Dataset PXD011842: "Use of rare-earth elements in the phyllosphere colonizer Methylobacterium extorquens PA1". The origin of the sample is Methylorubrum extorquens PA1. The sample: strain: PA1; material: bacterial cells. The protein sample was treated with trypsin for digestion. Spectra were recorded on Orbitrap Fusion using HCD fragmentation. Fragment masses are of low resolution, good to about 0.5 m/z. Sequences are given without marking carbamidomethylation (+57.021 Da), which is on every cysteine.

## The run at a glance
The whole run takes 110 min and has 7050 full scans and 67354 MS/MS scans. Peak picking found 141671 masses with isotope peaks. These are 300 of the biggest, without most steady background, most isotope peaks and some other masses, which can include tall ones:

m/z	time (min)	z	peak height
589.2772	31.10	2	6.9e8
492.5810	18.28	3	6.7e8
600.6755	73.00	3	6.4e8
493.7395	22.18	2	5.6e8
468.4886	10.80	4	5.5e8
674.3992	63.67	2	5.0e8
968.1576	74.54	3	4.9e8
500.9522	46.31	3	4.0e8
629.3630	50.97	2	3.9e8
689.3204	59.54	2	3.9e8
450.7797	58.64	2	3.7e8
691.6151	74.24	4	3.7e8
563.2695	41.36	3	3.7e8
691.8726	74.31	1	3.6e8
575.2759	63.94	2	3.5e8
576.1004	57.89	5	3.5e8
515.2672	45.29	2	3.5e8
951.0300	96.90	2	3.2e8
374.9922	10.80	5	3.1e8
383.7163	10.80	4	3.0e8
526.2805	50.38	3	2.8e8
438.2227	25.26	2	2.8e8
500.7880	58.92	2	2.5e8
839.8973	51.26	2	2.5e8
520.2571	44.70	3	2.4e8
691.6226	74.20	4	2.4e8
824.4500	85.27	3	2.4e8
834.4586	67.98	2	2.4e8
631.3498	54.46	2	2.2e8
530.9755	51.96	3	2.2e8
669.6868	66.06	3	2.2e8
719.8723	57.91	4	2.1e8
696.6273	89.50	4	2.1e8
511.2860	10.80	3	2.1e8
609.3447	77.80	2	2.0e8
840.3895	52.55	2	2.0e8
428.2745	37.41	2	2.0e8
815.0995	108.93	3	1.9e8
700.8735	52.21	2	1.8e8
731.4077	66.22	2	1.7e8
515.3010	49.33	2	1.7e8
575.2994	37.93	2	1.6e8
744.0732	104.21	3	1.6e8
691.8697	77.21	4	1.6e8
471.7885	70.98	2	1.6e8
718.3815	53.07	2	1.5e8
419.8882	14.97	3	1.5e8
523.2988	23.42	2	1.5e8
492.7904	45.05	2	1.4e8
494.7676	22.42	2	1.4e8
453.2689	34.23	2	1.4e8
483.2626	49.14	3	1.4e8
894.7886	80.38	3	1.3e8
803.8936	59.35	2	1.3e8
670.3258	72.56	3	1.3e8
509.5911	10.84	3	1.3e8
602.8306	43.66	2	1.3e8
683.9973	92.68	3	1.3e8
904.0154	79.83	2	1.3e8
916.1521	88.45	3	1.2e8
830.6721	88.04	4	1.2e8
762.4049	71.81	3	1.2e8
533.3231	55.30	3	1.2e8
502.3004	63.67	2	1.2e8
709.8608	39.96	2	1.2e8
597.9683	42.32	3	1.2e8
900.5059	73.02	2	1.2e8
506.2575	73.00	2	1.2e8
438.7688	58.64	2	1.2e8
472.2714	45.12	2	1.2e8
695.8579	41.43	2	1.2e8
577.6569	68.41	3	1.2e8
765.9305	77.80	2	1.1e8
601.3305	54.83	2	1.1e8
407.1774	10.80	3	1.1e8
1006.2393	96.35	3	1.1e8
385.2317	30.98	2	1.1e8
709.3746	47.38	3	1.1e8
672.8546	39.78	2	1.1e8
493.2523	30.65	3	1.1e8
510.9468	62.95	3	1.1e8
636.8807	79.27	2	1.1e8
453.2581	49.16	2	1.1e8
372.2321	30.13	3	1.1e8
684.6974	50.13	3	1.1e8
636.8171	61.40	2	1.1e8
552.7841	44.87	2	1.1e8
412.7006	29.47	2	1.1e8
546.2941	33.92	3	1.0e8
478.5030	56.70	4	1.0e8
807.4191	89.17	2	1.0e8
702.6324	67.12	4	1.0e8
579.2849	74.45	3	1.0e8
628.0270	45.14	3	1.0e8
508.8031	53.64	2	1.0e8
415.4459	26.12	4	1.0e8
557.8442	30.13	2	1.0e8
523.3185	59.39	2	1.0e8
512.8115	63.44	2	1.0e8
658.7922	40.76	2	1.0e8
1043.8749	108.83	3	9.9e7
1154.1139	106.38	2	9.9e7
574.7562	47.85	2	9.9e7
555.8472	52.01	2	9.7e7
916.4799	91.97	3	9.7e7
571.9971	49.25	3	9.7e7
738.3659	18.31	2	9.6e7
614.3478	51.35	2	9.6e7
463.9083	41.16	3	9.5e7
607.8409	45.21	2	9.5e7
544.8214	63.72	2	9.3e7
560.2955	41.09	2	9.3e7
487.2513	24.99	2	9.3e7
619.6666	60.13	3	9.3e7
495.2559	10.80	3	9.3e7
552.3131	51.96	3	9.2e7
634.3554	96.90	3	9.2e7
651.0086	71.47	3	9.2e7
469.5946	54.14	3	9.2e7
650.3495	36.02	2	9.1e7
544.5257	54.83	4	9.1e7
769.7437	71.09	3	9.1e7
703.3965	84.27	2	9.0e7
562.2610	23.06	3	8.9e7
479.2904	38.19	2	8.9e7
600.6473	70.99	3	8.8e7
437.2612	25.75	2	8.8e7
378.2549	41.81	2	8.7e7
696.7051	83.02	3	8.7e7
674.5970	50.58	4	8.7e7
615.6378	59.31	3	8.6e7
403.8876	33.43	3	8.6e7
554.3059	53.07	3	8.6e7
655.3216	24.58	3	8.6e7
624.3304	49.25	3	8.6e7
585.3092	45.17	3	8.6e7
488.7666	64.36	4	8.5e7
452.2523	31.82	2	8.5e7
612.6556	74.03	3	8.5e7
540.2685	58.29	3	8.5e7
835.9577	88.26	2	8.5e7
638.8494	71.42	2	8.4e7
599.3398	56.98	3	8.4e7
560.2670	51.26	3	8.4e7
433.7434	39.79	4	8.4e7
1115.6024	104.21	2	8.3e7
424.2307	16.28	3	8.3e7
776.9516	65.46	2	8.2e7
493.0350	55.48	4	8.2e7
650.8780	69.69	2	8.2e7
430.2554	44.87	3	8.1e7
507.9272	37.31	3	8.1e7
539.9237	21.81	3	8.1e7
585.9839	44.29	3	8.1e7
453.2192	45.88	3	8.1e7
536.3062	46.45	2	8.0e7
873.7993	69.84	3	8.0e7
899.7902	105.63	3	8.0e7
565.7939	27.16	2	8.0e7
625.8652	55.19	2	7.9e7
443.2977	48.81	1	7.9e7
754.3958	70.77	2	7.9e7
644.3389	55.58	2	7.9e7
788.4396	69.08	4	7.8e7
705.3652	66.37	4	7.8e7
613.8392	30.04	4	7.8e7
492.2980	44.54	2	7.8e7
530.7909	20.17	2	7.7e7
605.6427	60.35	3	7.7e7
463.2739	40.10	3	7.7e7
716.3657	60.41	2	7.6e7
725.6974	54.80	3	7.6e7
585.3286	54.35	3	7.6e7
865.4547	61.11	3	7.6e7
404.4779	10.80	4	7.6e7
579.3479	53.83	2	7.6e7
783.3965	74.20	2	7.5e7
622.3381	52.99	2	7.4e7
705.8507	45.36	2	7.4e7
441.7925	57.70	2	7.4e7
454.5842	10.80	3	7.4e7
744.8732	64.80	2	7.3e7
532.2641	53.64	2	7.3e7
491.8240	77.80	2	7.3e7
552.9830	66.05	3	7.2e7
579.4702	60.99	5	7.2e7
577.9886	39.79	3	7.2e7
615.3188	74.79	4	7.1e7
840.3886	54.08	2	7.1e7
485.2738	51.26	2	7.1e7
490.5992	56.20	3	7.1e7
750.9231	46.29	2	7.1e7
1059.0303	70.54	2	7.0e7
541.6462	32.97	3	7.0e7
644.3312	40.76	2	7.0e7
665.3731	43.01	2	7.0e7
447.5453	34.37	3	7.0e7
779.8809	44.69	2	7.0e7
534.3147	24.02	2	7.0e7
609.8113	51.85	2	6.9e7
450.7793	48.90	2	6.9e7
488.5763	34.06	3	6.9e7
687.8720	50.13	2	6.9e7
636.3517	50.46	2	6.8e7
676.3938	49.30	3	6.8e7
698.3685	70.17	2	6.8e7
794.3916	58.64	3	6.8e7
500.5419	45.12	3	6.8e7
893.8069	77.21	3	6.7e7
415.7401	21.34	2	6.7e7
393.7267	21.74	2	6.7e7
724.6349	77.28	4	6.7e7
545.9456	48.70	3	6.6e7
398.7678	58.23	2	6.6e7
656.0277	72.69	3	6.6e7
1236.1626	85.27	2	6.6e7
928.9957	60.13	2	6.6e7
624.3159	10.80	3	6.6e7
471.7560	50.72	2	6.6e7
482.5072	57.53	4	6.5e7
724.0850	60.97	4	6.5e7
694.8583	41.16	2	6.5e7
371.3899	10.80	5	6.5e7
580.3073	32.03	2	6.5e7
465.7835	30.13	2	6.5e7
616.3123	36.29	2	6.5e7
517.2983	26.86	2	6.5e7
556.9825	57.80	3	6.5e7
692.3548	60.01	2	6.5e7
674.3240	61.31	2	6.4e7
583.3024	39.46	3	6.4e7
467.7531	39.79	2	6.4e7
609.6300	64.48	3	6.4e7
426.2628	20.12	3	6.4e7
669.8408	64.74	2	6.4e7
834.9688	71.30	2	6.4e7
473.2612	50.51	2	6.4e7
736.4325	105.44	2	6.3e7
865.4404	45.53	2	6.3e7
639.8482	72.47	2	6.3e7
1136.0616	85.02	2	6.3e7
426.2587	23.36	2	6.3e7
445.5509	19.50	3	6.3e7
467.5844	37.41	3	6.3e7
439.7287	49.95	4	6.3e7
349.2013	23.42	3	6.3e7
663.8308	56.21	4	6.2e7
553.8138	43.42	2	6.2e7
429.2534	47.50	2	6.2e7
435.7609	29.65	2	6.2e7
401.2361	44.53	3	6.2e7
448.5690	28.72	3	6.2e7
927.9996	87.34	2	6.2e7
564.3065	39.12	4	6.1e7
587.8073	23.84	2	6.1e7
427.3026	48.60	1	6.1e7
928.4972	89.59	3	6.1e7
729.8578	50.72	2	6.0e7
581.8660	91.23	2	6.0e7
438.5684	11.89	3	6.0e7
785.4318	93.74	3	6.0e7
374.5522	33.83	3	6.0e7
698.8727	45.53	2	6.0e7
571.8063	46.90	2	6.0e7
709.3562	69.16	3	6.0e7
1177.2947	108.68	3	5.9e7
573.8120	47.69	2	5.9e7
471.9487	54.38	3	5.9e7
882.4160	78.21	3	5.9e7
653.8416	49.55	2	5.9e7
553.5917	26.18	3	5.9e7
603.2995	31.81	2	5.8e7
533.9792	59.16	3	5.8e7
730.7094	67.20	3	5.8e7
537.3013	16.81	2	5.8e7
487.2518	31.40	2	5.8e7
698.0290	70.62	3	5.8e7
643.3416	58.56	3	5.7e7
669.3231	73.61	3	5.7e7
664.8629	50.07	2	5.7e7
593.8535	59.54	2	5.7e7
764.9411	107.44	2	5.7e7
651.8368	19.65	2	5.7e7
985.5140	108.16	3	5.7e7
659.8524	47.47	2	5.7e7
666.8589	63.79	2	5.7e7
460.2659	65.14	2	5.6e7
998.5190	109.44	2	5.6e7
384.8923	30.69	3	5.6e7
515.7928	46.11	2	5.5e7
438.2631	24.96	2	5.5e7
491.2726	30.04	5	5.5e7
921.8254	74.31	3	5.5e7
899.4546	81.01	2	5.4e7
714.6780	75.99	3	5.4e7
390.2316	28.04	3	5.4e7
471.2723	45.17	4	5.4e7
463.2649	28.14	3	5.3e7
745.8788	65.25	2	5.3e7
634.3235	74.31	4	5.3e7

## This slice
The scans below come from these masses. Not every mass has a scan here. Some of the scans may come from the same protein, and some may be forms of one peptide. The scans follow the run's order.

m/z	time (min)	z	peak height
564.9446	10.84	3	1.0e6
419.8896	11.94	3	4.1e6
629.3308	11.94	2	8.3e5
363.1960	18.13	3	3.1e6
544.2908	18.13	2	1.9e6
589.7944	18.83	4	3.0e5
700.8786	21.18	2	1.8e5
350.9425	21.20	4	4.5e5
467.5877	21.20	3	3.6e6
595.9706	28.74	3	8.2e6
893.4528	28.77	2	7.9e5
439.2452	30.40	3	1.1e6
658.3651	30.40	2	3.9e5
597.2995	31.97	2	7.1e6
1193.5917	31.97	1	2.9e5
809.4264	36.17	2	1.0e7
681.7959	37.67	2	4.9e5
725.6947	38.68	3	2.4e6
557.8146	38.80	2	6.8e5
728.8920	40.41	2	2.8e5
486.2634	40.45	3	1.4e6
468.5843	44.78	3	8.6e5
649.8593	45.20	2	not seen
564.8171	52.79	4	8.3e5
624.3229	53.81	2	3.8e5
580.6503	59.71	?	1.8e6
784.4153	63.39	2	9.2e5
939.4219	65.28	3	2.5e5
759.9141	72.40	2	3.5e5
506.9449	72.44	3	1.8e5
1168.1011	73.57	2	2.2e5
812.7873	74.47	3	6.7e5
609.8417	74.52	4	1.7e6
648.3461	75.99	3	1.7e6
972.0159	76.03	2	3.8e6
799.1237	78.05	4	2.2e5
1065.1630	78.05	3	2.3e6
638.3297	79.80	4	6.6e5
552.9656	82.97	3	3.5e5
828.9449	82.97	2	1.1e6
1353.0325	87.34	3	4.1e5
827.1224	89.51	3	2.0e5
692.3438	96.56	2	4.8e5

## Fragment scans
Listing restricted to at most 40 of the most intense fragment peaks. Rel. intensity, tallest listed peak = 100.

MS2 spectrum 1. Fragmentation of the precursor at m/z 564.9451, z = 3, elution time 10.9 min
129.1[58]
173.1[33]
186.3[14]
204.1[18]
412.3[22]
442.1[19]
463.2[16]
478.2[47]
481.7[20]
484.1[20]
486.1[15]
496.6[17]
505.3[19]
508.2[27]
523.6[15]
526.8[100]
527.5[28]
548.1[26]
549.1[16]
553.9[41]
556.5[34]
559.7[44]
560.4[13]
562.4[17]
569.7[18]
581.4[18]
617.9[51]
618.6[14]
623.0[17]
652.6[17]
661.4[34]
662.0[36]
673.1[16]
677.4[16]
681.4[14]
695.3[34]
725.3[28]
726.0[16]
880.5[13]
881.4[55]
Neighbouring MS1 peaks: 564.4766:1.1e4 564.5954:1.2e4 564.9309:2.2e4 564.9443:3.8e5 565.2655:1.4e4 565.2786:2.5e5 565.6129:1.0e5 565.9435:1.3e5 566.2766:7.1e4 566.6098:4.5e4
Match: DGAKSPEQGKFSEQGK
Probability correct: 0.99
Source protein: Translation initiation factor 2 (TK0001_5588, A0A2N9AXV3, Methylorubrum extorquens)
What each peak is:
129.1: y1-H2O
173.1: b2
204.1: y2
412.3: y7(2+) or y11(3+)
442.1: b5-NH3
484.1: y13(3+)
526.8: y15(3+)
560.4: y10-H2O(2+)
569.7: y10(2+)
617.9: y11(2+)
661.4: y12(2+)
677.4: y6-H2O
681.4: b13(2+)
695.3: y6
725.3: y13(2+)
880.5: y8

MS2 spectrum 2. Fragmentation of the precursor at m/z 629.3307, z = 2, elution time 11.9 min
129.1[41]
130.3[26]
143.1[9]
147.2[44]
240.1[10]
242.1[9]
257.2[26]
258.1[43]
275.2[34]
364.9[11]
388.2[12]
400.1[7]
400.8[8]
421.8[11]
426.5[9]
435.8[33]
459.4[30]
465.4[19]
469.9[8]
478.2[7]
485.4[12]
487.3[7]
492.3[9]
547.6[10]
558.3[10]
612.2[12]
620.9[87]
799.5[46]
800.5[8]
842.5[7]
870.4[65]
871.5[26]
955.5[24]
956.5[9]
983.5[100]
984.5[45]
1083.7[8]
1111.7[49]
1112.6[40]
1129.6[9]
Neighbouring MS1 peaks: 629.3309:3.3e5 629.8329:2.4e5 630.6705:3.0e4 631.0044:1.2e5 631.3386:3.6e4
Match: AAADRANEALQK
Probability correct: 0.99
Source protein: Translation initiation factor 2 (TK0001_5588, A0A2N9AXV3, Methylorubrum extorquens)
What each peak is:
129.1: y1-H2O
143.1: b2
147.2: y1
257.2: y2-H2O
275.2: y2
388.2: y3
435.8: b9(2+)
459.4: y4
465.4: y8(2+)
485.4: b5
492.3: b10(2+)
558.3: y10(2+)
799.5: b8
800.5: b8 13C
842.5: a9
870.4: b9
871.5: b9 13C
955.5: a10
983.5: b10
984.5: b10 13C
1083.7: a11
1111.7: b11
1112.6: b11 13C

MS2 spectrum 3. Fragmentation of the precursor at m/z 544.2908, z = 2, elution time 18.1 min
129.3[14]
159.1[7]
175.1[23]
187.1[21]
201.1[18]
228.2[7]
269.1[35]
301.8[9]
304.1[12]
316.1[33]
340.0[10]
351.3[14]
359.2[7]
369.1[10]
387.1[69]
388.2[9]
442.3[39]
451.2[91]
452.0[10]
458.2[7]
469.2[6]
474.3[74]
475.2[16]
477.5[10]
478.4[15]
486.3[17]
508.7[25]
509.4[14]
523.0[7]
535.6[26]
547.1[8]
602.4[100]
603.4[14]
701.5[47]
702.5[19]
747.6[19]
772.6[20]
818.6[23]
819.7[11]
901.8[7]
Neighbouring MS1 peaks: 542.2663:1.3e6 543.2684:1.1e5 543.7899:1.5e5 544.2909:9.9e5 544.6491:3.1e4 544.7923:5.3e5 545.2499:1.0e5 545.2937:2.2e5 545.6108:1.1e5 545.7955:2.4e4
Match: ADEAVKGLER
Probability correct: 0.99
Source protein: Translation initiation factor 2 (TK0001_5588, A0A2N9AXV3, Methylorubrum extorquens)
What each peak is:
159.1: a2
175.1: y1
187.1: b2
301.8: y5(2+)
304.1: y2
316.1: b3
351.3: y6(2+)
359.2: a4
369.1: b4-H2O
387.1: b4
388.2: b4 13C
442.3: y8-H2O(2+)
451.2: y8(2+)
458.2: a5
469.2: b5-NH3
474.3: y4
475.2: y4 13C
486.3: b5
508.7: y9(2+)
535.6: parent-H2O(2+)
602.4: y5
603.4: y5 13C
701.5: y6
702.5: y6 13C
772.6: y7

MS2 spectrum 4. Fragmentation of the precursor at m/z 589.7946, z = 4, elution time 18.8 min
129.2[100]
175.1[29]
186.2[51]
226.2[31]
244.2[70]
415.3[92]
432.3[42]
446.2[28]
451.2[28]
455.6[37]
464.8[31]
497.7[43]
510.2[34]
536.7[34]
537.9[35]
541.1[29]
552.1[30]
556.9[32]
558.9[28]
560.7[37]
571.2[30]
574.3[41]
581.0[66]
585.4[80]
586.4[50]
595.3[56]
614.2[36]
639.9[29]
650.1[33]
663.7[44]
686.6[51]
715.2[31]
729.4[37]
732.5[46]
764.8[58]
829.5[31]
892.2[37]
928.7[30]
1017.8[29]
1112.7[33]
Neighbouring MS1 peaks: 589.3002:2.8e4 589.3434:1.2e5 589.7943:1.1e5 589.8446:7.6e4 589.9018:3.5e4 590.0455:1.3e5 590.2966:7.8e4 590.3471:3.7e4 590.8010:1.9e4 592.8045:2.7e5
Match: DSSRPADKAMGKPGEPSAAASTPK
Probability correct: 0.99
Source protein: Translation initiation factor 2 (TK0001_5588, A0A2N9AXV3, Methylorubrum extorquens)
What each peak is:
129.2: y1-H2O
175.1: a2
226.2: y2-H2O
244.2: y2
432.3: y4
446.2: b4
464.8: b9(2+)
510.2: b15(3+)
556.9: y12(2+)
558.9: b11(2+)
574.3: y6
585.4: parent-H2O(4+)
614.2: b6
715.2: y15(2+)
729.4: b7
732.5: y8
764.8: b15(2+)
829.5: y9
892.2: b18(2+)

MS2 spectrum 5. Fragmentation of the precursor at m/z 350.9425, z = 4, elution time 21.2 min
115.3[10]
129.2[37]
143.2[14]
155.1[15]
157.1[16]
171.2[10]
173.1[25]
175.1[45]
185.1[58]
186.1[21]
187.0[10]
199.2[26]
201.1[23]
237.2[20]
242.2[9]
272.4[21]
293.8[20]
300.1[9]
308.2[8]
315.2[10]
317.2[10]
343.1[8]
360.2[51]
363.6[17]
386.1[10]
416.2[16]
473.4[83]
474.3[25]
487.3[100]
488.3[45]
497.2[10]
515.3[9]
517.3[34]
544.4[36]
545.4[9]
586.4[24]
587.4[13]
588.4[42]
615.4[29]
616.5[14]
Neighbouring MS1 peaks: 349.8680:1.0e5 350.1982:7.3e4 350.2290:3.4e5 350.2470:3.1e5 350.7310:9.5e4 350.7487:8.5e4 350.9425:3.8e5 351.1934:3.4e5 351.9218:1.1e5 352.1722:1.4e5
Match: AKADEAAEAALGKR
Probability correct: 0.99
Source protein: Translation initiation factor 2 (TK0001_5588, A0A2N9AXV3, Methylorubrum extorquens)
What each peak is:
157.1: y1-H2O
175.1: y1
237.2: y4(2+)
293.8: b6(2+)
308.2: y6(2+)
360.2: y3
473.4: y4
474.3: y4 13C
497.2: b5-H2O
515.3: b5
544.4: y5
545.4: y5 13C
586.4: b6
615.4: y6
616.5: y6 13C

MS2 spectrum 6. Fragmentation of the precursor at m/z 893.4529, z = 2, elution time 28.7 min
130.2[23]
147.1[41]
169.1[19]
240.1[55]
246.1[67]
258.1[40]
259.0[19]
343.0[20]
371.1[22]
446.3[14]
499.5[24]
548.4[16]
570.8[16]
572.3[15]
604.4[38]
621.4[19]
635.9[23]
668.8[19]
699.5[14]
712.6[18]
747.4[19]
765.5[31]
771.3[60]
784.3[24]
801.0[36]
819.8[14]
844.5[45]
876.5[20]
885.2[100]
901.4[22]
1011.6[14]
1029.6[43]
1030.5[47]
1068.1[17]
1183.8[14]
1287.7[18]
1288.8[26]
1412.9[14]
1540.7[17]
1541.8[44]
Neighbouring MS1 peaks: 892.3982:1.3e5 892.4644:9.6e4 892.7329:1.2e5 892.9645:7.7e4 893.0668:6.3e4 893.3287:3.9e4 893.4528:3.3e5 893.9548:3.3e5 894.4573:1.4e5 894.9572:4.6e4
Match: VSALQEEPGRDGTAEVK
Probability correct: 0.99
Source protein: Translation initiation factor 2 (TK0001_5588, A0A2N9AXV3, Methylorubrum extorquens)
What each peak is:
130.2: y1-NH3
147.1: y1
169.1: b2-H2O
240.1: b3-H2O
246.1: y2
258.1: b3
371.1: b4
446.3: y4
570.8: y11-H2O(2+)
604.4: y6
699.5: y13-H2O(2+)
1011.6: y10-H2O
1029.6: y10
1287.7: y12
1540.7: b15

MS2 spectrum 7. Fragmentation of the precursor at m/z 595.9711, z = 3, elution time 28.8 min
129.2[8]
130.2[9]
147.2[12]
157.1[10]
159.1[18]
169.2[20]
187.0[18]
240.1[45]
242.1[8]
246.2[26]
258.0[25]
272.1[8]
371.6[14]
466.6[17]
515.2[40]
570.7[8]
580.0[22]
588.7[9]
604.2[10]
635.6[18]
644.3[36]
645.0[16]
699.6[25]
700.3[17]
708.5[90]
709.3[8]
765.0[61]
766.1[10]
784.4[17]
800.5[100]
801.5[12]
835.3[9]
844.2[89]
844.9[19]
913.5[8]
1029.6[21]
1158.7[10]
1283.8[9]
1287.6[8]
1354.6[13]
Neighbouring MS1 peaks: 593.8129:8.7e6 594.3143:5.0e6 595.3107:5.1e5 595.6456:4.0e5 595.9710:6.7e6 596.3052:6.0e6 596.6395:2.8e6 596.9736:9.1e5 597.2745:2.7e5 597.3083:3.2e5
Same neutral mass as scan 6, at another charge and at about the same time. Shared peaks include that scan's b3, y1, y2, y6, y10 and y12.
Match: VSALQEEPGRDGTAEVK
Probability correct: 0.99
Source protein: Translation initiation factor 2 (TK0001_5588, A0A2N9AXV3, Methylorubrum extorquens)
What each peak is:
129.2: y1-H2O
147.2: y1
159.1: a2
169.2: b2-H2O
187.0: b2
240.1: b3-H2O
246.2: y2
258.0: b3
466.6: y9(2+) or y13-H2O(3+)
515.2: y10(2+)
570.7: y11-H2O(2+)
580.0: y11(2+)
604.2: y6
635.6: y12-H2O(2+)
644.3: y12(2+)
699.6: y13-H2O(2+)
708.5: y13(2+)
765.0: y14(2+)
800.5: y15(2+)
844.2: y16(2+)
1029.6: y10
1158.7: y11
1287.6: y12

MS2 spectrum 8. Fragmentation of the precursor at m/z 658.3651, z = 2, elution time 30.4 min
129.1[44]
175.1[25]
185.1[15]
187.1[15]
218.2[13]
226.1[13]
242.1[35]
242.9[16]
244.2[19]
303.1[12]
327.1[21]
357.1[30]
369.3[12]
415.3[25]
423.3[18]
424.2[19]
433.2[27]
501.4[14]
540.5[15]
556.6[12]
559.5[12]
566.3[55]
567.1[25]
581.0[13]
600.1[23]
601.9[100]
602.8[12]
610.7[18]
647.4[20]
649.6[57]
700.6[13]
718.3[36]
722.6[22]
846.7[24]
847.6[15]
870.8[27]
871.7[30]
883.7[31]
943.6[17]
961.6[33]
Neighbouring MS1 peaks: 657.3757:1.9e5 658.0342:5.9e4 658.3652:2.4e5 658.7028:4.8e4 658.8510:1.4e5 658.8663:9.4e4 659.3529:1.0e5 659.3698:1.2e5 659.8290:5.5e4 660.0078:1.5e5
Match: IAGLDKAVDQSAK
Probability correct: 0.99
Source protein: Translation initiation factor 2 (TK0001_5588, A0A2N9AXV3, Methylorubrum extorquens)
What each peak is:
129.1: y1-H2O
185.1: b2
218.2: y2
242.1: b3
433.2: y4
566.3: y11(2+)
601.9: y12(2+)
647.4: y6
649.6: parent-H2O(2+)
718.3: y7
846.7: y8
847.6: y8 13C
883.7: b9
943.6: y9-H2O
961.6: y9

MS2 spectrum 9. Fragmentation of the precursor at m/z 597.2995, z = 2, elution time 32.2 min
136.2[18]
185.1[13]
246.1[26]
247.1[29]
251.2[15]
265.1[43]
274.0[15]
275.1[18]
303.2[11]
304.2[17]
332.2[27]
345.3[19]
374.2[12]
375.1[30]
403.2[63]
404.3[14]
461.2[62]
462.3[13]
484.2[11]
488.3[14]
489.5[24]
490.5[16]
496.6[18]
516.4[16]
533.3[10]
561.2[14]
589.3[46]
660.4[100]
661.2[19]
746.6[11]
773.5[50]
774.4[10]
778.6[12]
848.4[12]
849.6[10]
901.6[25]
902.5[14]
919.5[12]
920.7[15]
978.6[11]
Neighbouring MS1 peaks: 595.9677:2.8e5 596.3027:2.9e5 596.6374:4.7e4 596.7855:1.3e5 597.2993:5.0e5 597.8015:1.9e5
Match: EYGALAQSAAGR
Probability correct: 0.99
Source protein: Phasin (KEC54_12575, A0AAX3WLM2, Methylorubrum extorquens)
What each peak is:
136.2: imm(Y)
265.1: a2
275.1: b2-H2O
303.2: y3
332.2: b3-H2O
374.2: y4
403.2: b4-H2O
404.3: b4-H2O 13C
461.2: y5
462.3: y5 13C
516.4: b5-H2O
589.3: y6
660.4: y7
661.2: y7 13C
773.5: y8
774.4: y8 13C
901.6: y10
902.5: y10 13C

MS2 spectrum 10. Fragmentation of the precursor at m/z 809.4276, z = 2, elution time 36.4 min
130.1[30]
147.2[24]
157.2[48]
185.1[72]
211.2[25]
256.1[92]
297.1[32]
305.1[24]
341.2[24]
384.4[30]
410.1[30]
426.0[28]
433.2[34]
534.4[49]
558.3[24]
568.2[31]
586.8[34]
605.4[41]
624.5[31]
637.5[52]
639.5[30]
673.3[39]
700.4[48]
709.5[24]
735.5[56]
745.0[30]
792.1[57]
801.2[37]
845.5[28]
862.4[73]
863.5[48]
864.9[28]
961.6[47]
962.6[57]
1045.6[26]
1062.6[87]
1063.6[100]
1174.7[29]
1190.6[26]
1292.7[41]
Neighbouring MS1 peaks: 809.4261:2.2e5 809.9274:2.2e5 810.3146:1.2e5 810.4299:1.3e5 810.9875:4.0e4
Match: IAAATQTVQEATQASK
Probability correct: 0.99
Source protein: Translation initiation factor 2 (TK0001_5588, A0A2N9AXV3, Methylorubrum extorquens)
What each peak is:
130.1: y1-NH3
147.2: y1
157.2: a2
185.1: b2
256.1: b3
305.1: y3
410.1: b5-H2O
433.2: y4
534.4: y5
605.4: y6
639.5: b7-H2O
845.5: y8-NH3
862.4: y8
863.5: y8 13C
961.6: y9
1045.6: y10-NH3
1062.6: y10
1190.6: y11

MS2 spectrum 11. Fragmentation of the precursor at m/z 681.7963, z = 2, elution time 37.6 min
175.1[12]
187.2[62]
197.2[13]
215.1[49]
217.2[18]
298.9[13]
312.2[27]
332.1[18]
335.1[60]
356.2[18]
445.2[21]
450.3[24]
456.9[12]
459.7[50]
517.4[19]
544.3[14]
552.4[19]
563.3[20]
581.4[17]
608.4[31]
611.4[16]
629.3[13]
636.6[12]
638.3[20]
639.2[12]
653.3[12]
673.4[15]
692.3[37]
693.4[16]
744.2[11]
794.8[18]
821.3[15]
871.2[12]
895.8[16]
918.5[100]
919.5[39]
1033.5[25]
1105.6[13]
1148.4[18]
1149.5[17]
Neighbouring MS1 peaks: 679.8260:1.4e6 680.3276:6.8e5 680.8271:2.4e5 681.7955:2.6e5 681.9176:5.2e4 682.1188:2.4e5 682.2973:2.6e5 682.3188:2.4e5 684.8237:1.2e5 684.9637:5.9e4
Match: LTDDPEEIDCR
Probability correct: 0.99
Source protein: Alkylphosphonate uptake protein (yjdM, A0A2N9AT52, Methylorubrum extorquens)
What each peak is:
175.1: y1
187.2: a2
197.2: b2-H2O
215.1: b2
312.2: b3-H2O
335.1: y2
445.2: b4
450.3: y3
459.7: y7(2+)
517.4: y8(2+)
563.3: y4
653.3: b6-H2O
692.3: y5
693.4: y5 13C
821.3: y6
918.5: y7
919.5: y7 13C
1033.5: y8
1148.4: y9
1149.5: y9 13C

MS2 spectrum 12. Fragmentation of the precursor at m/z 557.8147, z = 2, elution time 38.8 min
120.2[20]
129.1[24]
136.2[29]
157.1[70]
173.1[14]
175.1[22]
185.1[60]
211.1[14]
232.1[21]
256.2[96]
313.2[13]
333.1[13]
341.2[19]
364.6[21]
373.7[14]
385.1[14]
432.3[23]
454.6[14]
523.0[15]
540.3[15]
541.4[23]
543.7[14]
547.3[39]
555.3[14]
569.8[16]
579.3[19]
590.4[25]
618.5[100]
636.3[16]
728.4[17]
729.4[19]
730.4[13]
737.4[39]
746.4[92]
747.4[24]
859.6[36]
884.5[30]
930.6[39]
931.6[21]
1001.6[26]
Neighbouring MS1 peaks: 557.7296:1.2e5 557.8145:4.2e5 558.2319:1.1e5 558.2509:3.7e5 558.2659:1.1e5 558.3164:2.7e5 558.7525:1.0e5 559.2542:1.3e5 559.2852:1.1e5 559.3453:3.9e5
Match: IAALQADVASR
Probability correct: 0.99
Source protein: a variant or close relative of Translation initiation factor 2 (TK0001_5588, A0A2N9AXV3, Methylorubrum extorquens)
What each peak is:
157.1: a2 or y1-H2O
175.1: y1
185.1: b2
256.2: b3
333.1: y3
373.7: y7(2+)
432.3: y4
547.3: y5
618.5: y6
728.4: y7-H2O
729.4: y7-NH3
746.4: y7
747.4: y7 13C
859.6: y8
930.6: y9
931.6: y9 13C
1001.6: y10

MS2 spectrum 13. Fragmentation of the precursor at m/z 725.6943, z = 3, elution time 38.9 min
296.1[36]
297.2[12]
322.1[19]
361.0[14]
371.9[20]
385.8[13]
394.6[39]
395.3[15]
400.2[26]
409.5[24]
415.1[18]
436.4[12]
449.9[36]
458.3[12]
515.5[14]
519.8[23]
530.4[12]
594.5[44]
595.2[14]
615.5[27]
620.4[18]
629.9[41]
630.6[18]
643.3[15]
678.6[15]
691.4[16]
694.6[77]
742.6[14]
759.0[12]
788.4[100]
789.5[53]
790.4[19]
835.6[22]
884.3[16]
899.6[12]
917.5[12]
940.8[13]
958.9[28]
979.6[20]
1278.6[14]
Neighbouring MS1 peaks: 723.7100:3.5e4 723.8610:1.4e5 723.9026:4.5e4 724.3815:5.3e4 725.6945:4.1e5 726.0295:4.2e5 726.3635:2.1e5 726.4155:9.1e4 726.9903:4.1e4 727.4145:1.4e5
Match: none found

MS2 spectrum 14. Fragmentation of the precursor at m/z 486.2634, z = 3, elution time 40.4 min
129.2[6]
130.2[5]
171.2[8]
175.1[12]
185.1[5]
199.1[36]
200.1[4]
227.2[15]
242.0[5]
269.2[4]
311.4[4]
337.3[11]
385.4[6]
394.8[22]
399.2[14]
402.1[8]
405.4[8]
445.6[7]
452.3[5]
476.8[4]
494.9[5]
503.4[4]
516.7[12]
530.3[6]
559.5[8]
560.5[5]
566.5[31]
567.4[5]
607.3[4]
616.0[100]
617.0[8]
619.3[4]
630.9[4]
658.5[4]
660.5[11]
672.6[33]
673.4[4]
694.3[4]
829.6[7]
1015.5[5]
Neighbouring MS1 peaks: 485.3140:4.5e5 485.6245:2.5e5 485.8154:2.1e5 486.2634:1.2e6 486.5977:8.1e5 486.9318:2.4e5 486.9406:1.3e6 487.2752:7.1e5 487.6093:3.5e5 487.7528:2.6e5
Match: LLVVEDDRDINR
Probability correct: 0.99
Source protein: Putative DNA-binding response regulator in two-component regulatory system (TK0001_4608, A0A2N9AVE5, Methylorubrum extorquens)
What each peak is:
175.1: y1
199.1: a2
227.2: b2
337.3: y5(2+)
394.8: y6(2+)
402.1: y3
452.3: y7(2+)
516.7: y8(2+)
566.5: y9(2+)
616.0: y10(2+)
672.6: y11(2+)
1015.5: y8-NH3

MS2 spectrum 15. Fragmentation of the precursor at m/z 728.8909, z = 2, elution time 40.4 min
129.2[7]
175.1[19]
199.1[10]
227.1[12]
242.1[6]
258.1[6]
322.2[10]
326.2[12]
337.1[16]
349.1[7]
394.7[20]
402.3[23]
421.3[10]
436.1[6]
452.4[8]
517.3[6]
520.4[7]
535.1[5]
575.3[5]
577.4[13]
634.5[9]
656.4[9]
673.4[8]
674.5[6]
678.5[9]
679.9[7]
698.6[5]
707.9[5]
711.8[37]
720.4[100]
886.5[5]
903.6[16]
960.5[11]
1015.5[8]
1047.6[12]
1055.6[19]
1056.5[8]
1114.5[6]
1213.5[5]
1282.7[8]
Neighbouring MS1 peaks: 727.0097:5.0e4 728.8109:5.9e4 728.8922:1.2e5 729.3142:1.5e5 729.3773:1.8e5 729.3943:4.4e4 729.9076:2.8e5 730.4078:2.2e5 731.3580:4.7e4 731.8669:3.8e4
The same neutral mass as scan 14, at another charge and at about the same time. Shared peaks include scan 14's b2, y1, y3, y6(2+) and y7(2+).
Match: LLVVEDDRDINR
Probability correct: 0.99
Source protein: Putative DNA-binding response regulator in two-component regulatory system (TK0001_4608, A0A2N9AVE5, Methylorubrum extorquens)
What each peak is:
175.1: y1
199.1: a2
227.1: b2
326.2: b3
394.7: y6(2+)
402.3: y3
452.4: y7(2+)
517.3: y4
656.4: y5-NH3
673.4: y5
886.5: y7-NH3
903.6: y7
1015.5: y8-NH3
1055.6: b9
1056.5: b9 13C
1114.5: y9-NH3
1213.5: y10-NH3
1282.7: b11

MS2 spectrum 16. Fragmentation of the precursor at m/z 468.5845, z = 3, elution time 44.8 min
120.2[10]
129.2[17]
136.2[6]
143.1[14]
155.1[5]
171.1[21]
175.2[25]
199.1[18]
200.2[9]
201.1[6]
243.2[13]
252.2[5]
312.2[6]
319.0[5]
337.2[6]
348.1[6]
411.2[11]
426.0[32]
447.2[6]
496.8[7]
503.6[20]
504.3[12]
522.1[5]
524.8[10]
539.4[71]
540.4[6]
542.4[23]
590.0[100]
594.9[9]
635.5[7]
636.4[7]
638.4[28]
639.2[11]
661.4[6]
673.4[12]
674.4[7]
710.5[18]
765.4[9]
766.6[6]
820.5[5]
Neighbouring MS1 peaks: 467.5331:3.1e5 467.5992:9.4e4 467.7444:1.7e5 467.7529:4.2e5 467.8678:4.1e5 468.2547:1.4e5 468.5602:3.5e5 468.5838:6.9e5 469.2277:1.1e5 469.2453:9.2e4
Match: GAPTASGLAAEFRR
Probability correct: 0.99
Source protein: Translation initiation factor 2 (TK0001_5588, A0A2N9AXV3, Methylorubrum extorquens)
What each peak is:
120.2: imm(F)
129.2: b2
175.2: y1
426.0: y12(3+)
504.3: y9(2+)
539.4: y10(2+)
542.4: b7
590.0: y11(2+)
638.4: y12(2+)
661.4: y5-NH3

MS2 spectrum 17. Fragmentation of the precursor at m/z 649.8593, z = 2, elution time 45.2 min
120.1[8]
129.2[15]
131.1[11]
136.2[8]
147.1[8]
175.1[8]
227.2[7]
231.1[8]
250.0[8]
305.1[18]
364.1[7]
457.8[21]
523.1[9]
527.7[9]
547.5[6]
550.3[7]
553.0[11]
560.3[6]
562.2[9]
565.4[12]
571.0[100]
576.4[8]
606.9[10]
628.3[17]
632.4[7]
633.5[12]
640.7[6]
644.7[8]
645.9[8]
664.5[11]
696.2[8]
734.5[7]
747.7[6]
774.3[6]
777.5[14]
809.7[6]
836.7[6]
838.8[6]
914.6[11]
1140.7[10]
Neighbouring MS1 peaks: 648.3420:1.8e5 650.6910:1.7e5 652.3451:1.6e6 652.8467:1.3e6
Match: SAPEHLVFITGK
Probability correct: 0.99
Source protein: Pterin-binding domain-containing protein (Q8GEL0, Methylorubrum extorquens)
What each peak is:
120.1: imm(F)
129.2: y1-H2O
131.1: a2
147.1: y1
305.1: y3
457.8: y8(2+)
547.5: y5-H2O
565.4: y5
571.0: y10(2+)
664.5: y6
734.5: b7
777.5: y7
914.6: y8
1140.7: y10

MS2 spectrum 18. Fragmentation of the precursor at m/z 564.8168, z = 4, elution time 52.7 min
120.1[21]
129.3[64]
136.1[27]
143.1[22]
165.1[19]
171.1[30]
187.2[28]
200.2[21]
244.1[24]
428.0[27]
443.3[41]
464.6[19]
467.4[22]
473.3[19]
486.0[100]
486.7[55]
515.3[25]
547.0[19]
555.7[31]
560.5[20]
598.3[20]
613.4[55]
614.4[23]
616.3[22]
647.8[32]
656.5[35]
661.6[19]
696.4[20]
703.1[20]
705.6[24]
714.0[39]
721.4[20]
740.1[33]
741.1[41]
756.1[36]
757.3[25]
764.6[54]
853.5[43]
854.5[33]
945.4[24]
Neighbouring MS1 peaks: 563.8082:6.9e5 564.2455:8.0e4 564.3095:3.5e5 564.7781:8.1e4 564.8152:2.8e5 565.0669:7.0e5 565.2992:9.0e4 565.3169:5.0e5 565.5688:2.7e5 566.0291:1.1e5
Match: TKGEVTLTDNTLKLEGLPAQK
Probability correct: 0.99
Source protein: Transmembrane protein (BK022_20475, A0A1S1P0Q9, Methylorubrum extorquens)
What each peak is:
443.3: y4
473.3: b9(2+)
515.3: b5
560.5: parent-H2O(4+)
598.3: b6-H2O
613.4: y6
614.4: y6 13C
616.3: b6
656.5: y12(2+)
661.6: b19(3+)
714.0: y13(2+)
764.6: y14(2+)
945.4: b9

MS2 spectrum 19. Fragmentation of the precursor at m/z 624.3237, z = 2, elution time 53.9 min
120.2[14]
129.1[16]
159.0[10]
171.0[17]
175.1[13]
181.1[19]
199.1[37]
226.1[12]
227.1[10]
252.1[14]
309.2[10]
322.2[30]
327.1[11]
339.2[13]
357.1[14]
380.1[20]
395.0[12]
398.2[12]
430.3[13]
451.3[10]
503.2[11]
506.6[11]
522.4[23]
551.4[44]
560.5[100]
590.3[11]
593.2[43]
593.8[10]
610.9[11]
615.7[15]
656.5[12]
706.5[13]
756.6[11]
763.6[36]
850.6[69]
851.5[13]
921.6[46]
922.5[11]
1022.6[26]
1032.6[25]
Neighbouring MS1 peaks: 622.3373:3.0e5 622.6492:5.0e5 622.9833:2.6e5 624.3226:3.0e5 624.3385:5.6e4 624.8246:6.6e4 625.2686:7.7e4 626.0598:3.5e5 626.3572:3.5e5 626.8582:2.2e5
Compared with scan 16, this peptide measures about 156.10 Da lighter. Recurring here: that scan's b2 and y1. Moved by the same mass, divided by the ion's charge: that scan's y12(2+) to 560.5 (y11(2+) here).
Match: GAPTASGLAAEFR
Probability correct: 0.99
Source protein: Translation initiation factor 2 (TK0001_5588, A0A2N9AXV3, Methylorubrum extorquens)
What each peak is:
120.2: imm(F)
129.1: b2
175.1: y1
226.1: b3
309.2: b4-H2O
322.2: y2
398.2: b5
451.3: y3
522.4: y4
551.4: y11-H2O(2+)
560.5: y11(2+)
615.7: parent-H2O(2+)
706.5: y6
763.6: y7
850.6: y8
851.5: y8 13C
921.6: y9
922.5: y9 13C
1022.6: y10

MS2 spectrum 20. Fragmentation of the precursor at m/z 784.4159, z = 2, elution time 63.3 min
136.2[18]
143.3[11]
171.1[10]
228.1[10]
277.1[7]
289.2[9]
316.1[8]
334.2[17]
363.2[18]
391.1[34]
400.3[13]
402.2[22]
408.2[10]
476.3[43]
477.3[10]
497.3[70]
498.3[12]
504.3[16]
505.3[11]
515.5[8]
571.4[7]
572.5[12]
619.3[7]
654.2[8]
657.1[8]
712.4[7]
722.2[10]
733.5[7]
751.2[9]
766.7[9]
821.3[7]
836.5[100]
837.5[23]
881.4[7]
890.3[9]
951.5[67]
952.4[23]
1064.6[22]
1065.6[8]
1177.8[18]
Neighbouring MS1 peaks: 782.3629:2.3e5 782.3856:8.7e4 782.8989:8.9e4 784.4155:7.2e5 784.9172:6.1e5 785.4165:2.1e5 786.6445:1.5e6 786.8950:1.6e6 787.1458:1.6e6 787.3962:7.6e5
Match: GLGYLIDPNQPPGRA
Probability correct: 0.99
Source protein: Putative DNA-binding response regulator in two-component regulatory system (TK0001_4608, A0A2N9AVE5, Methylorubrum extorquens)
What each peak is:
136.2: imm(Y)
171.1: b2
228.1: b3
363.2: a4
391.1: b4
400.3: y4
476.3: y9(2+) or a5
497.3: y5
498.3: y5 13C
504.3: b5
836.5: y8
837.5: y8 13C
951.5: y9
952.4: y9 13C
1064.6: y10
1065.6: y10 13C
1177.8: y11

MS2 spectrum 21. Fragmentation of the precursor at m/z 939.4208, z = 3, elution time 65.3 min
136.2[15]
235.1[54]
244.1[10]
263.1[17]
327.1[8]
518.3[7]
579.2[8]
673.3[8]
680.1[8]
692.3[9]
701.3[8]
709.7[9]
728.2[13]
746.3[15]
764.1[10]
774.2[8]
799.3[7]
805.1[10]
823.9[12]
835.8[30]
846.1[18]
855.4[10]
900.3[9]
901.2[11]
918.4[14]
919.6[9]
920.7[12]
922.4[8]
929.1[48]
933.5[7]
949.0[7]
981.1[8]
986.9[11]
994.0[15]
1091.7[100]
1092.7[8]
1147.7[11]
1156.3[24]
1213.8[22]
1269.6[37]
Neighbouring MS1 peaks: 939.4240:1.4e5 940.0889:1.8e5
Match: YVQDEPLDWGCAADRTQEDTTAFK
Probability correct: 0.90
Source protein: Pterin-binding domain-containing protein (Q8GEL0, Methylorubrum extorquens)
What each peak is:
136.2: imm(Y)
235.1: a2
263.1: b2
692.3: y12(2+)
728.2: y19(3+)
835.8: y15(2+)
922.4: y8-NH3
929.1: y16(2+)
933.5: parent-H2O(3+)
986.9: y17(2+)
1091.7: y19(2+)
1156.3: y20(2+)
1213.8: y21(2+)

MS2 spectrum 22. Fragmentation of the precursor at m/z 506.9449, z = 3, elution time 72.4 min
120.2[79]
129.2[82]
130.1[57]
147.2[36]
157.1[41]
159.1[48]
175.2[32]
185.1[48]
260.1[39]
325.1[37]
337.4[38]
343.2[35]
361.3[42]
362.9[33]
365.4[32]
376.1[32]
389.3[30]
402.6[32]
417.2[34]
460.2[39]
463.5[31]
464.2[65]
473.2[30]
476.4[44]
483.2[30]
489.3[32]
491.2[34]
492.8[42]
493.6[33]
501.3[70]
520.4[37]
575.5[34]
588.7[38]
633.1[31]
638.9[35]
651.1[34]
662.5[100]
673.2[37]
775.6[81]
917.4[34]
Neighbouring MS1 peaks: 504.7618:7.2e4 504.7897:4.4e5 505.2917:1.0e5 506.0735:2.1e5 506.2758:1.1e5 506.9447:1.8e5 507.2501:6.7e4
Match: IASAMQAALSDVTLK
Probability correct: 0.99
Source protein: Transmembrane protein (BK022_20475, A0A1S1P0Q9, Methylorubrum extorquens)
What each peak is:
147.2: y1
157.1: a2
185.1: b2
260.1: y2
337.4: b7(2+)
343.2: b4
361.3: y3
460.2: y4
473.2: b10(2+)
501.3: parent-H2O(3+)
575.5: y5
588.7: y11(2+)
662.5: y6
775.6: y7
917.4: y9

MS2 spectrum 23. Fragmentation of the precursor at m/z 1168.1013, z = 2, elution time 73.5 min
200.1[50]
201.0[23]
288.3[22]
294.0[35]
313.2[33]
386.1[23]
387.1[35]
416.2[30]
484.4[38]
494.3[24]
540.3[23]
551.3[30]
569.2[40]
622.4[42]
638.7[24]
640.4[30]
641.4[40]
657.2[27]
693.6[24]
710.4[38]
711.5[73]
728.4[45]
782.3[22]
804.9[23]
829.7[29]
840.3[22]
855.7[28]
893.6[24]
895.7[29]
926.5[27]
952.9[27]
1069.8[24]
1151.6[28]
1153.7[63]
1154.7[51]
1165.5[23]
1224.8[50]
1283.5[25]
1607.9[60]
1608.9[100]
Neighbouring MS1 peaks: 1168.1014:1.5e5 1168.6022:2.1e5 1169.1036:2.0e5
Match: AQLGTDAAPASQAPVNTTFTVFK
Probability correct: 0.90
Source protein: Transmembrane protein (BK022_20475, A0A1S1P0Q9, Methylorubrum extorquens)
What each peak is:
200.1: b2
294.0: y2
313.2: b3
494.3: y4
569.2: b6-NH3
640.4: b7-NH3
641.4: y5
657.2: b7
710.4: b8-H2O
711.5: y13-H2O(2+) or b8-NH3
728.4: b8
804.9: y15(2+)
840.3: y16(2+)
1153.7: y10
1154.7: y10 13C
1165.5: b13-NH3
1224.8: y11
1607.9: y15

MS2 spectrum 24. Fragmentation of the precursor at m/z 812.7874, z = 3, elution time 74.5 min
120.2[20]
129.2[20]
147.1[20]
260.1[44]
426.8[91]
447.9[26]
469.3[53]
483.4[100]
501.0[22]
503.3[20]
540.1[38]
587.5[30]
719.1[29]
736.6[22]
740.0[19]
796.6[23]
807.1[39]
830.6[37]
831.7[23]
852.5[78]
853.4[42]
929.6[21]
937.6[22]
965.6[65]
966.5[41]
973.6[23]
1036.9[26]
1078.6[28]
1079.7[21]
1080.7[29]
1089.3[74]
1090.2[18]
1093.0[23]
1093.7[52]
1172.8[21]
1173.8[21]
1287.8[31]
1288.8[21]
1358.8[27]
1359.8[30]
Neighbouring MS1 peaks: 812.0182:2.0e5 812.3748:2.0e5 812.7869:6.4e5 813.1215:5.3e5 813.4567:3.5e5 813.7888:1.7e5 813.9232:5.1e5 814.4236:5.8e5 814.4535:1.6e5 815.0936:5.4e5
Match: APVRDAAGNILADGDAVTLIKDLK
Probability correct: 0.90
Source protein: Alkylphosphonate uptake protein (yjdM, A0A2N9AT52, Methylorubrum extorquens)
What each peak is:
129.2: y1-H2O
147.1: y1
260.1: y2
426.8: b9(2+)
483.4: b10(2+)
501.0: y9(2+)
503.3: y4
540.1: b11(2+)
719.1: b15(2+)
736.6: y14(2+)
807.1: parent-H2O(3+)
830.6: y7
831.7: y7 13C
852.5: b9
853.4: b9 13C
929.6: y8
937.6: a10
965.6: b10
966.5: b10 13C
1078.6: b11
1079.7: b11 13C
1089.3: b22(2+)
1172.8: y11
1287.8: y12
1288.8: y12 13C
1358.8: y13

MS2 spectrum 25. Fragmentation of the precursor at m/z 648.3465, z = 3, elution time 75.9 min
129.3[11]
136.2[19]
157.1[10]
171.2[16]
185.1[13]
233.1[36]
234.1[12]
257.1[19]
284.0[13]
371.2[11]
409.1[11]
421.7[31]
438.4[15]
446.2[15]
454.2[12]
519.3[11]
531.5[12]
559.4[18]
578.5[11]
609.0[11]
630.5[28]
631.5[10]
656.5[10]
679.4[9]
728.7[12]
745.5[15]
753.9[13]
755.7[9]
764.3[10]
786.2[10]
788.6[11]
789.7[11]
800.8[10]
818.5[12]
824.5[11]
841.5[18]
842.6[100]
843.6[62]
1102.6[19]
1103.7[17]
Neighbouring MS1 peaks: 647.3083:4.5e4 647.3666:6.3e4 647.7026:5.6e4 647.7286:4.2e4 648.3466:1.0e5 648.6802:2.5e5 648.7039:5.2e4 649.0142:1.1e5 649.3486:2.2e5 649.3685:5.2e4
Match: IASALEAGQPYPDALASLR
Probability correct: 0.99
Source protein: Translation initiation factor 2 (TK0001_5588, A0A2N9AXV3, Methylorubrum extorquens)
What each peak is:
136.2: imm(Y)
157.1: y1-H2O or a2
185.1: b2
421.7: b9(2+) or y8(2+)
438.4: b5-H2O
559.4: y5
630.5: y6
631.5: y6 13C
656.5: b7
745.5: y7
824.5: y8-H2O
841.5: b9
842.6: y8
843.6: y8 13C
1102.6: y10

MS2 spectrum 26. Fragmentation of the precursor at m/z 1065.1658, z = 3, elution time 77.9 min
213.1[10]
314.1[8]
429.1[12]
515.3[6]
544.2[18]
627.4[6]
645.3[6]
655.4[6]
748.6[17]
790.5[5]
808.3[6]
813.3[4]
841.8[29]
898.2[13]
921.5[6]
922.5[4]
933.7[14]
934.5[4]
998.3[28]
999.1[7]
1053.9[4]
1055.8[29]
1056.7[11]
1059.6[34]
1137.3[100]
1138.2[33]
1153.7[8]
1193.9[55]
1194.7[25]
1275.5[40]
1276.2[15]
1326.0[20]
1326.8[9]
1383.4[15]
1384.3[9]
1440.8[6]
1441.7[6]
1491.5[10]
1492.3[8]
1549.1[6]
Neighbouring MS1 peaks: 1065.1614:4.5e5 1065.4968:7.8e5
Match: PDTDDTYIYDEALGEWRPAGAAAETPAARA
Probability correct: 0.99
Source protein: Alkylphosphonate uptake protein (yjdM, A0A2N9AT52, Methylorubrum extorquens)
What each peak is:
213.1: b2
314.1: b3
429.1: b4
544.2: b5
627.4: b6-H2O
645.3: b6
655.4: y14(2+)
748.6: y15(2+)
808.3: b7
813.3: y16(2+)
841.8: y17(2+)
898.2: y18(2+)
921.5: b8
922.5: b8 13C
933.7: y19(2+)
998.3: y20(2+)
1055.8: y21(2+)
1137.3: y22(2+)
1153.7: y13
1193.9: y23(2+)
1275.5: y24(2+)
1326.0: y25(2+)
1383.4: y26(2+)
1440.8: y27(2+)
1491.5: y28(2+)
1549.1: y29(2+)

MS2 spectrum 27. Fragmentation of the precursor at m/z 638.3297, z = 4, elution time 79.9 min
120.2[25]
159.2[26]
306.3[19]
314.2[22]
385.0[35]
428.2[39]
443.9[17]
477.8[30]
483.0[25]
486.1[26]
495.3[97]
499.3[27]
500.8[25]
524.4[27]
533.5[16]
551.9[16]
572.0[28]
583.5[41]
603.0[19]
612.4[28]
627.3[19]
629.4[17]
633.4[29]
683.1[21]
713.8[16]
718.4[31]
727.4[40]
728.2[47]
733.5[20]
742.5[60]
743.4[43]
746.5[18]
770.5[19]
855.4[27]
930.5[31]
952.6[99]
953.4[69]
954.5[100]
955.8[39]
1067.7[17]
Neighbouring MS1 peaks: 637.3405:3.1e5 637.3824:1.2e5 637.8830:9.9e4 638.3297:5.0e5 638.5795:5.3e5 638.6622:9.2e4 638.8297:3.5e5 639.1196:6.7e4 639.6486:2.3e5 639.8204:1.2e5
Match: RGADVIDLGGLPDTAFPHLEDSVR
Probability correct: 0.90
Source protein: Pterin-binding domain-containing protein (Q8GEL0, Methylorubrum extorquens)
What each peak is:
120.2: imm(F)
428.2: y7(2+)
477.8: b10(2+)
495.3: y13(3+)
499.3: b5
612.4: b6
718.4: y6
727.4: b7
733.5: y13-H2O(2+)
742.5: y13(2+)
855.4: y7
952.6: y8
953.4: y8 13C
954.5: b10
1067.7: b11

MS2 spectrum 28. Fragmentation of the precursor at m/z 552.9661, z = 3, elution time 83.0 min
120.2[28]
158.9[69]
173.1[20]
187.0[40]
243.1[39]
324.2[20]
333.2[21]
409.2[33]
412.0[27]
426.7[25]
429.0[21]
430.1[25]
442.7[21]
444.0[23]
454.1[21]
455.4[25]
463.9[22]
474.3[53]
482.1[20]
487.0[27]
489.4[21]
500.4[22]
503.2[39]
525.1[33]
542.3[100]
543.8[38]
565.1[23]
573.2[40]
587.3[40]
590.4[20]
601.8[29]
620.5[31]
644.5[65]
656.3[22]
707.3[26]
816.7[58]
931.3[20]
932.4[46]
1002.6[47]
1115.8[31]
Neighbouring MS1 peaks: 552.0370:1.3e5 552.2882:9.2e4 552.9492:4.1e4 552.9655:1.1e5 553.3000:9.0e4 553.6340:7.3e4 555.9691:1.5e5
Match: DAAGNILADGDAVTLIK
Probability correct: 0.99
Source protein: Alkylphosphonate uptake protein (yjdM, A0A2N9AT52, Methylorubrum extorquens)
What each peak is:
158.9: a2
187.0: b2
429.0: b5
474.3: y4
542.3: b6
573.2: y5
644.5: y6
816.7: y8
931.3: y9
1002.6: y10
1115.8: y11

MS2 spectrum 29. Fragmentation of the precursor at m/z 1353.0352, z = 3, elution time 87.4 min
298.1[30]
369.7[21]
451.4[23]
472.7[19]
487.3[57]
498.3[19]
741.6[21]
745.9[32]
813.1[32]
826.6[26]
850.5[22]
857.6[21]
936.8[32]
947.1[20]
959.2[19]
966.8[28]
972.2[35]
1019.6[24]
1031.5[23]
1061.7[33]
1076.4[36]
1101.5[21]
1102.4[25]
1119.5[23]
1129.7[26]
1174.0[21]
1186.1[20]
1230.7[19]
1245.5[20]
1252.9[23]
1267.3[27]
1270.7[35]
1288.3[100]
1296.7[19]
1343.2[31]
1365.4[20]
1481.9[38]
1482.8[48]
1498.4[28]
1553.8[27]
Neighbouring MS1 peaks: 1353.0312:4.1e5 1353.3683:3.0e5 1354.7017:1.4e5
Match: RPFVQTSDEIAALAAEVRDPNYRIAVAEDGIHVYNR selected as M+1
Probability correct: 0.30
Alternative assignments: something else (0.70)
Source protein: Pterin-binding domain-containing protein (Q8GEL0, Methylorubrum extorquens), if the peptide is right
What each peak is:
487.3: y8(2+)
850.5: b16(2+)
1102.4: y9
1129.7: y19(2+)
1481.9: b14-H2O
1482.8: b14-NH3
1553.8: b15-NH3

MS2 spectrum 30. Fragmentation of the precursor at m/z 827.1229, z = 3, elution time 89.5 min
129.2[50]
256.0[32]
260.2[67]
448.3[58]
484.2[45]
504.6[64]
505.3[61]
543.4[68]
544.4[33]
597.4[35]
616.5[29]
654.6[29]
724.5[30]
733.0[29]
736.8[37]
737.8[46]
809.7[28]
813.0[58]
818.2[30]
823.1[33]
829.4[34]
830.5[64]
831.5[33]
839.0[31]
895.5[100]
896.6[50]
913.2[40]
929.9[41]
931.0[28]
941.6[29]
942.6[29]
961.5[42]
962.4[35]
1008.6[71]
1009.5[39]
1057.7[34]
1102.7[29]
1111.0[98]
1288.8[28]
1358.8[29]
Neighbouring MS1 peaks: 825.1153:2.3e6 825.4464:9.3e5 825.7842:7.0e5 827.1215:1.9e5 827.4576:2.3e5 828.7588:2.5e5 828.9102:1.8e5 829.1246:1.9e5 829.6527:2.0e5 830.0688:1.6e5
Match: [+43.0058]-APVRDAAGNILADGDAVTLIKDLK
Probability correct: 0.35
Alternative assignments: something else (0.65)
Source protein: Alkylphosphonate uptake protein (yjdM, A0A2N9AT52, Methylorubrum extorquens), if the peptide is right
What each peak is:
129.2: y1-H2O
260.2: y2
448.3: b9(2+)
616.5: y5
654.6: b13(2+)
724.5: b7
736.8: y14(2+)
830.5: y7
831.5: y7 13C
895.5: b9
896.6: b9 13C
1008.6: b10
1009.5: b10 13C
1111.0: b22(2+)
1358.8: y13

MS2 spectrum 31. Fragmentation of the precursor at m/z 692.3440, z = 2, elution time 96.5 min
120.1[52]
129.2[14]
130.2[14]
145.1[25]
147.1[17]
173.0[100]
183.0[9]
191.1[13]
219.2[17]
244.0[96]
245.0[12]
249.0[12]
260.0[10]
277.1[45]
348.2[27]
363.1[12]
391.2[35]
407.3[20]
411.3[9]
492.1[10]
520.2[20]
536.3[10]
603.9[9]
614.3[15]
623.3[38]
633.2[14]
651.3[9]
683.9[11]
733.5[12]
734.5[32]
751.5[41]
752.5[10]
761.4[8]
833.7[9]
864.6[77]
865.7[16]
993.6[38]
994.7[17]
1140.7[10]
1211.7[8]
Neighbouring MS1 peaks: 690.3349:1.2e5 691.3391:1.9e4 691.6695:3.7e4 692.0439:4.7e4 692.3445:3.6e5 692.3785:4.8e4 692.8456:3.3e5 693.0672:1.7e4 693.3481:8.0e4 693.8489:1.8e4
Match: [+43.0058]-EAFEIQSEFLK
Probability correct: 0.90
Source protein: Phasin (KEC54_12575, A0AAX3WLM2, Methylorubrum extorquens)
What each peak is:
120.1: imm(F)
129.2: y1-H2O
145.1: a1
147.1: y1
173.0: b1
244.0: b2
363.1: a3
391.2: b3
407.3: y3
492.1: a4
520.2: b4
536.3: y4
623.3: y5
633.2: b5
751.5: y6
752.5: y6 13C
761.4: b6
864.6: y7
865.7: y7 13C
993.6: y8
994.7: y8 13C
1140.7: y9
1211.7: y10

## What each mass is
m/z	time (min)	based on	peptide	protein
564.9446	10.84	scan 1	DGAKSPEQGKFSEQGK	Translation initiation factor 2 (A0A2N9AXV3)
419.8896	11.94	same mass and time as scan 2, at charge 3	AAADRANEALQK	Translation initiation factor 2 (A0A2N9AXV3)
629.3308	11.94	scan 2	AAADRANEALQK	Translation initiation factor 2 (A0A2N9AXV3)
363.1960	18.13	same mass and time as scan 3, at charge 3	ADEAVKGLER	Translation initiation factor 2 (A0A2N9AXV3)
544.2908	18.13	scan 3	ADEAVKGLER	Translation initiation factor 2 (A0A2N9AXV3)
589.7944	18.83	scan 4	DSSRPADKAMGKPGEPSAAASTPK	Translation initiation factor 2 (A0A2N9AXV3)
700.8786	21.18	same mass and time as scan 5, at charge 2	AKADEAAEAALGKR	Translation initiation factor 2 (A0A2N9AXV3)
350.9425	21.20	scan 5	AKADEAAEAALGKR	Translation initiation factor 2 (A0A2N9AXV3)
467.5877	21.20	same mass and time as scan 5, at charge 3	AKADEAAEAALGKR	Translation initiation factor 2 (A0A2N9AXV3)
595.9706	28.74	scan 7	VSALQEEPGRDGTAEVK	Translation initiation factor 2 (A0A2N9AXV3)
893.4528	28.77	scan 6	VSALQEEPGRDGTAEVK	Translation initiation factor 2 (A0A2N9AXV3)
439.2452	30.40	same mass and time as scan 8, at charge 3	IAGLDKAVDQSAK	Translation initiation factor 2 (A0A2N9AXV3)
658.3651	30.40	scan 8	IAGLDKAVDQSAK	Translation initiation factor 2 (A0A2N9AXV3)
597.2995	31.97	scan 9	EYGALAQSAAGR	Phasin (A0AAX3WLM2)
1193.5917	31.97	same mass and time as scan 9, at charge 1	EYGALAQSAAGR	Phasin (A0AAX3WLM2)
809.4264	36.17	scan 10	IAAATQTVQEATQASK	Translation initiation factor 2 (A0A2N9AXV3)
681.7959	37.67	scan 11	LTDDPEEIDCR	yjdM
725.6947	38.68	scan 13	unlabelled	-
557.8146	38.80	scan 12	IAALQADVASR	a variant or close relative of Translation initiation factor 2 (A0A2N9AXV3)
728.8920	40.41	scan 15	LLVVEDDRDINR	Putative DNA-binding response regulator in two-component regulatory system (A0A2N9AVE5)
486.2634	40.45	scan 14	LLVVEDDRDINR	Putative DNA-binding response regulator in two-component regulatory system (A0A2N9AVE5)
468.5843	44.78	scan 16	GAPTASGLAAEFRR	Translation initiation factor 2 (A0A2N9AXV3)
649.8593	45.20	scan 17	SAPEHLVFITGK	Pterin-binding domain-containing protein (Q8GEL0)
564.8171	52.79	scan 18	TKGEVTLTDNTLKLEGLPAQK	Transmembrane protein (A0A1S1P0Q9)
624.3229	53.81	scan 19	GAPTASGLAAEFR	Translation initiation factor 2 (A0A2N9AXV3)
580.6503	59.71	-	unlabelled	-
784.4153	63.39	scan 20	GLGYLIDPNQPPGRA	Putative DNA-binding response regulator in two-component regulatory system (A0A2N9AVE5)
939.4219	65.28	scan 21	YVQDEPLDWGCAADRTQEDTTAFK	Pterin-binding domain-containing protein (Q8GEL0)
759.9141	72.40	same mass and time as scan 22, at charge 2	IASAMQAALSDVTLK	Transmembrane protein (A0A1S1P0Q9)
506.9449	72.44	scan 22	IASAMQAALSDVTLK	Transmembrane protein (A0A1S1P0Q9)
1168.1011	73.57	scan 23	AQLGTDAAPASQAPVNTTFTVFK	Transmembrane protein (A0A1S1P0Q9)
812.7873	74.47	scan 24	APVRDAAGNILADGDAVTLIKDLK	yjdM
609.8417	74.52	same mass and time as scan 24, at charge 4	APVRDAAGNILADGDAVTLIKDLK	yjdM
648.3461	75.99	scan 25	IASALEAGQPYPDALASLR	Translation initiation factor 2 (A0A2N9AXV3)
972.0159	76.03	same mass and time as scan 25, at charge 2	IASALEAGQPYPDALASLR	Translation initiation factor 2 (A0A2N9AXV3)
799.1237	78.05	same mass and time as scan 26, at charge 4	PDTDDTYIYDEALGEWRPAGAAAETPAARA	yjdM
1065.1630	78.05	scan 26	PDTDDTYIYDEALGEWRPAGAAAETPAARA	yjdM
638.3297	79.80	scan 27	RGADVIDLGGLPDTAFPHLEDSVR	Pterin-binding domain-containing protein (Q8GEL0)
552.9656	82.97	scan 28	DAAGNILADGDAVTLIK	yjdM
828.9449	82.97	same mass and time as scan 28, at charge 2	DAAGNILADGDAVTLIK	yjdM
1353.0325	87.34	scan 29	RPFVQTSDEIAALAAEVRDPNYRIAVAEDGIHVYNR selected as M+1 (only a guess)	Pterin-binding domain-containing protein (Q8GEL0), if the peptide is right
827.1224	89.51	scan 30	[+43.0058]-APVRDAAGNILADGDAVTLIKDLK (only a guess)	yjdM, if the peptide is right
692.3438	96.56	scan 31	[+43.0058]-EAFEIQSEFLK	Phasin (A0AAX3WLM2)

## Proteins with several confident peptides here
- Scans 1, 2, 3, 4, 5, 6, 7, 8, 10, 12, 16, 19 and 25: 12 peptides of Translation initiation factor 2 (TK0001_5588, A0A2N9AXV3, Methylorubrum extorquens) or of its close relatives.
- Scans 9 and 31: 2 peptides of Phasin (KEC54_12575, A0AAX3WLM2, Methylorubrum extorquens). These scans cover residues 85-95 and 107-118 of its 118 residues.
- Scans 11, 24, 26 and 28: 4 peptides of Alkylphosphonate uptake protein (yjdM, A0A2N9AT52, Methylorubrum extorquens). These scans cover residues 2-54 and 73-83 of its 100 residues. Scan 30 may belong here too.
- Scans 14, 15 and 20: 2 peptides of Putative DNA-binding response regulator in two-component regulatory system (TK0001_4608, A0A2N9AVE5, Methylorubrum extorquens). These scans cover residues 3-14 and 211-225 of its 225 residues.
- Scans 17, 21 and 27: 3 peptides of Pterin-binding domain-containing protein (Q8GEL0, Methylorubrum extorquens). These scans cover residues 2-13, 140-163 and 431-454 of its 524 residues. Scan 29 may belong here too.
- Scans 18, 22 and 23: 3 peptides of Transmembrane protein (BK022_20475, A0A1S1P0Q9, Methylorubrum extorquens). These scans cover residues 72-107 and 117-139 of its 217 residues.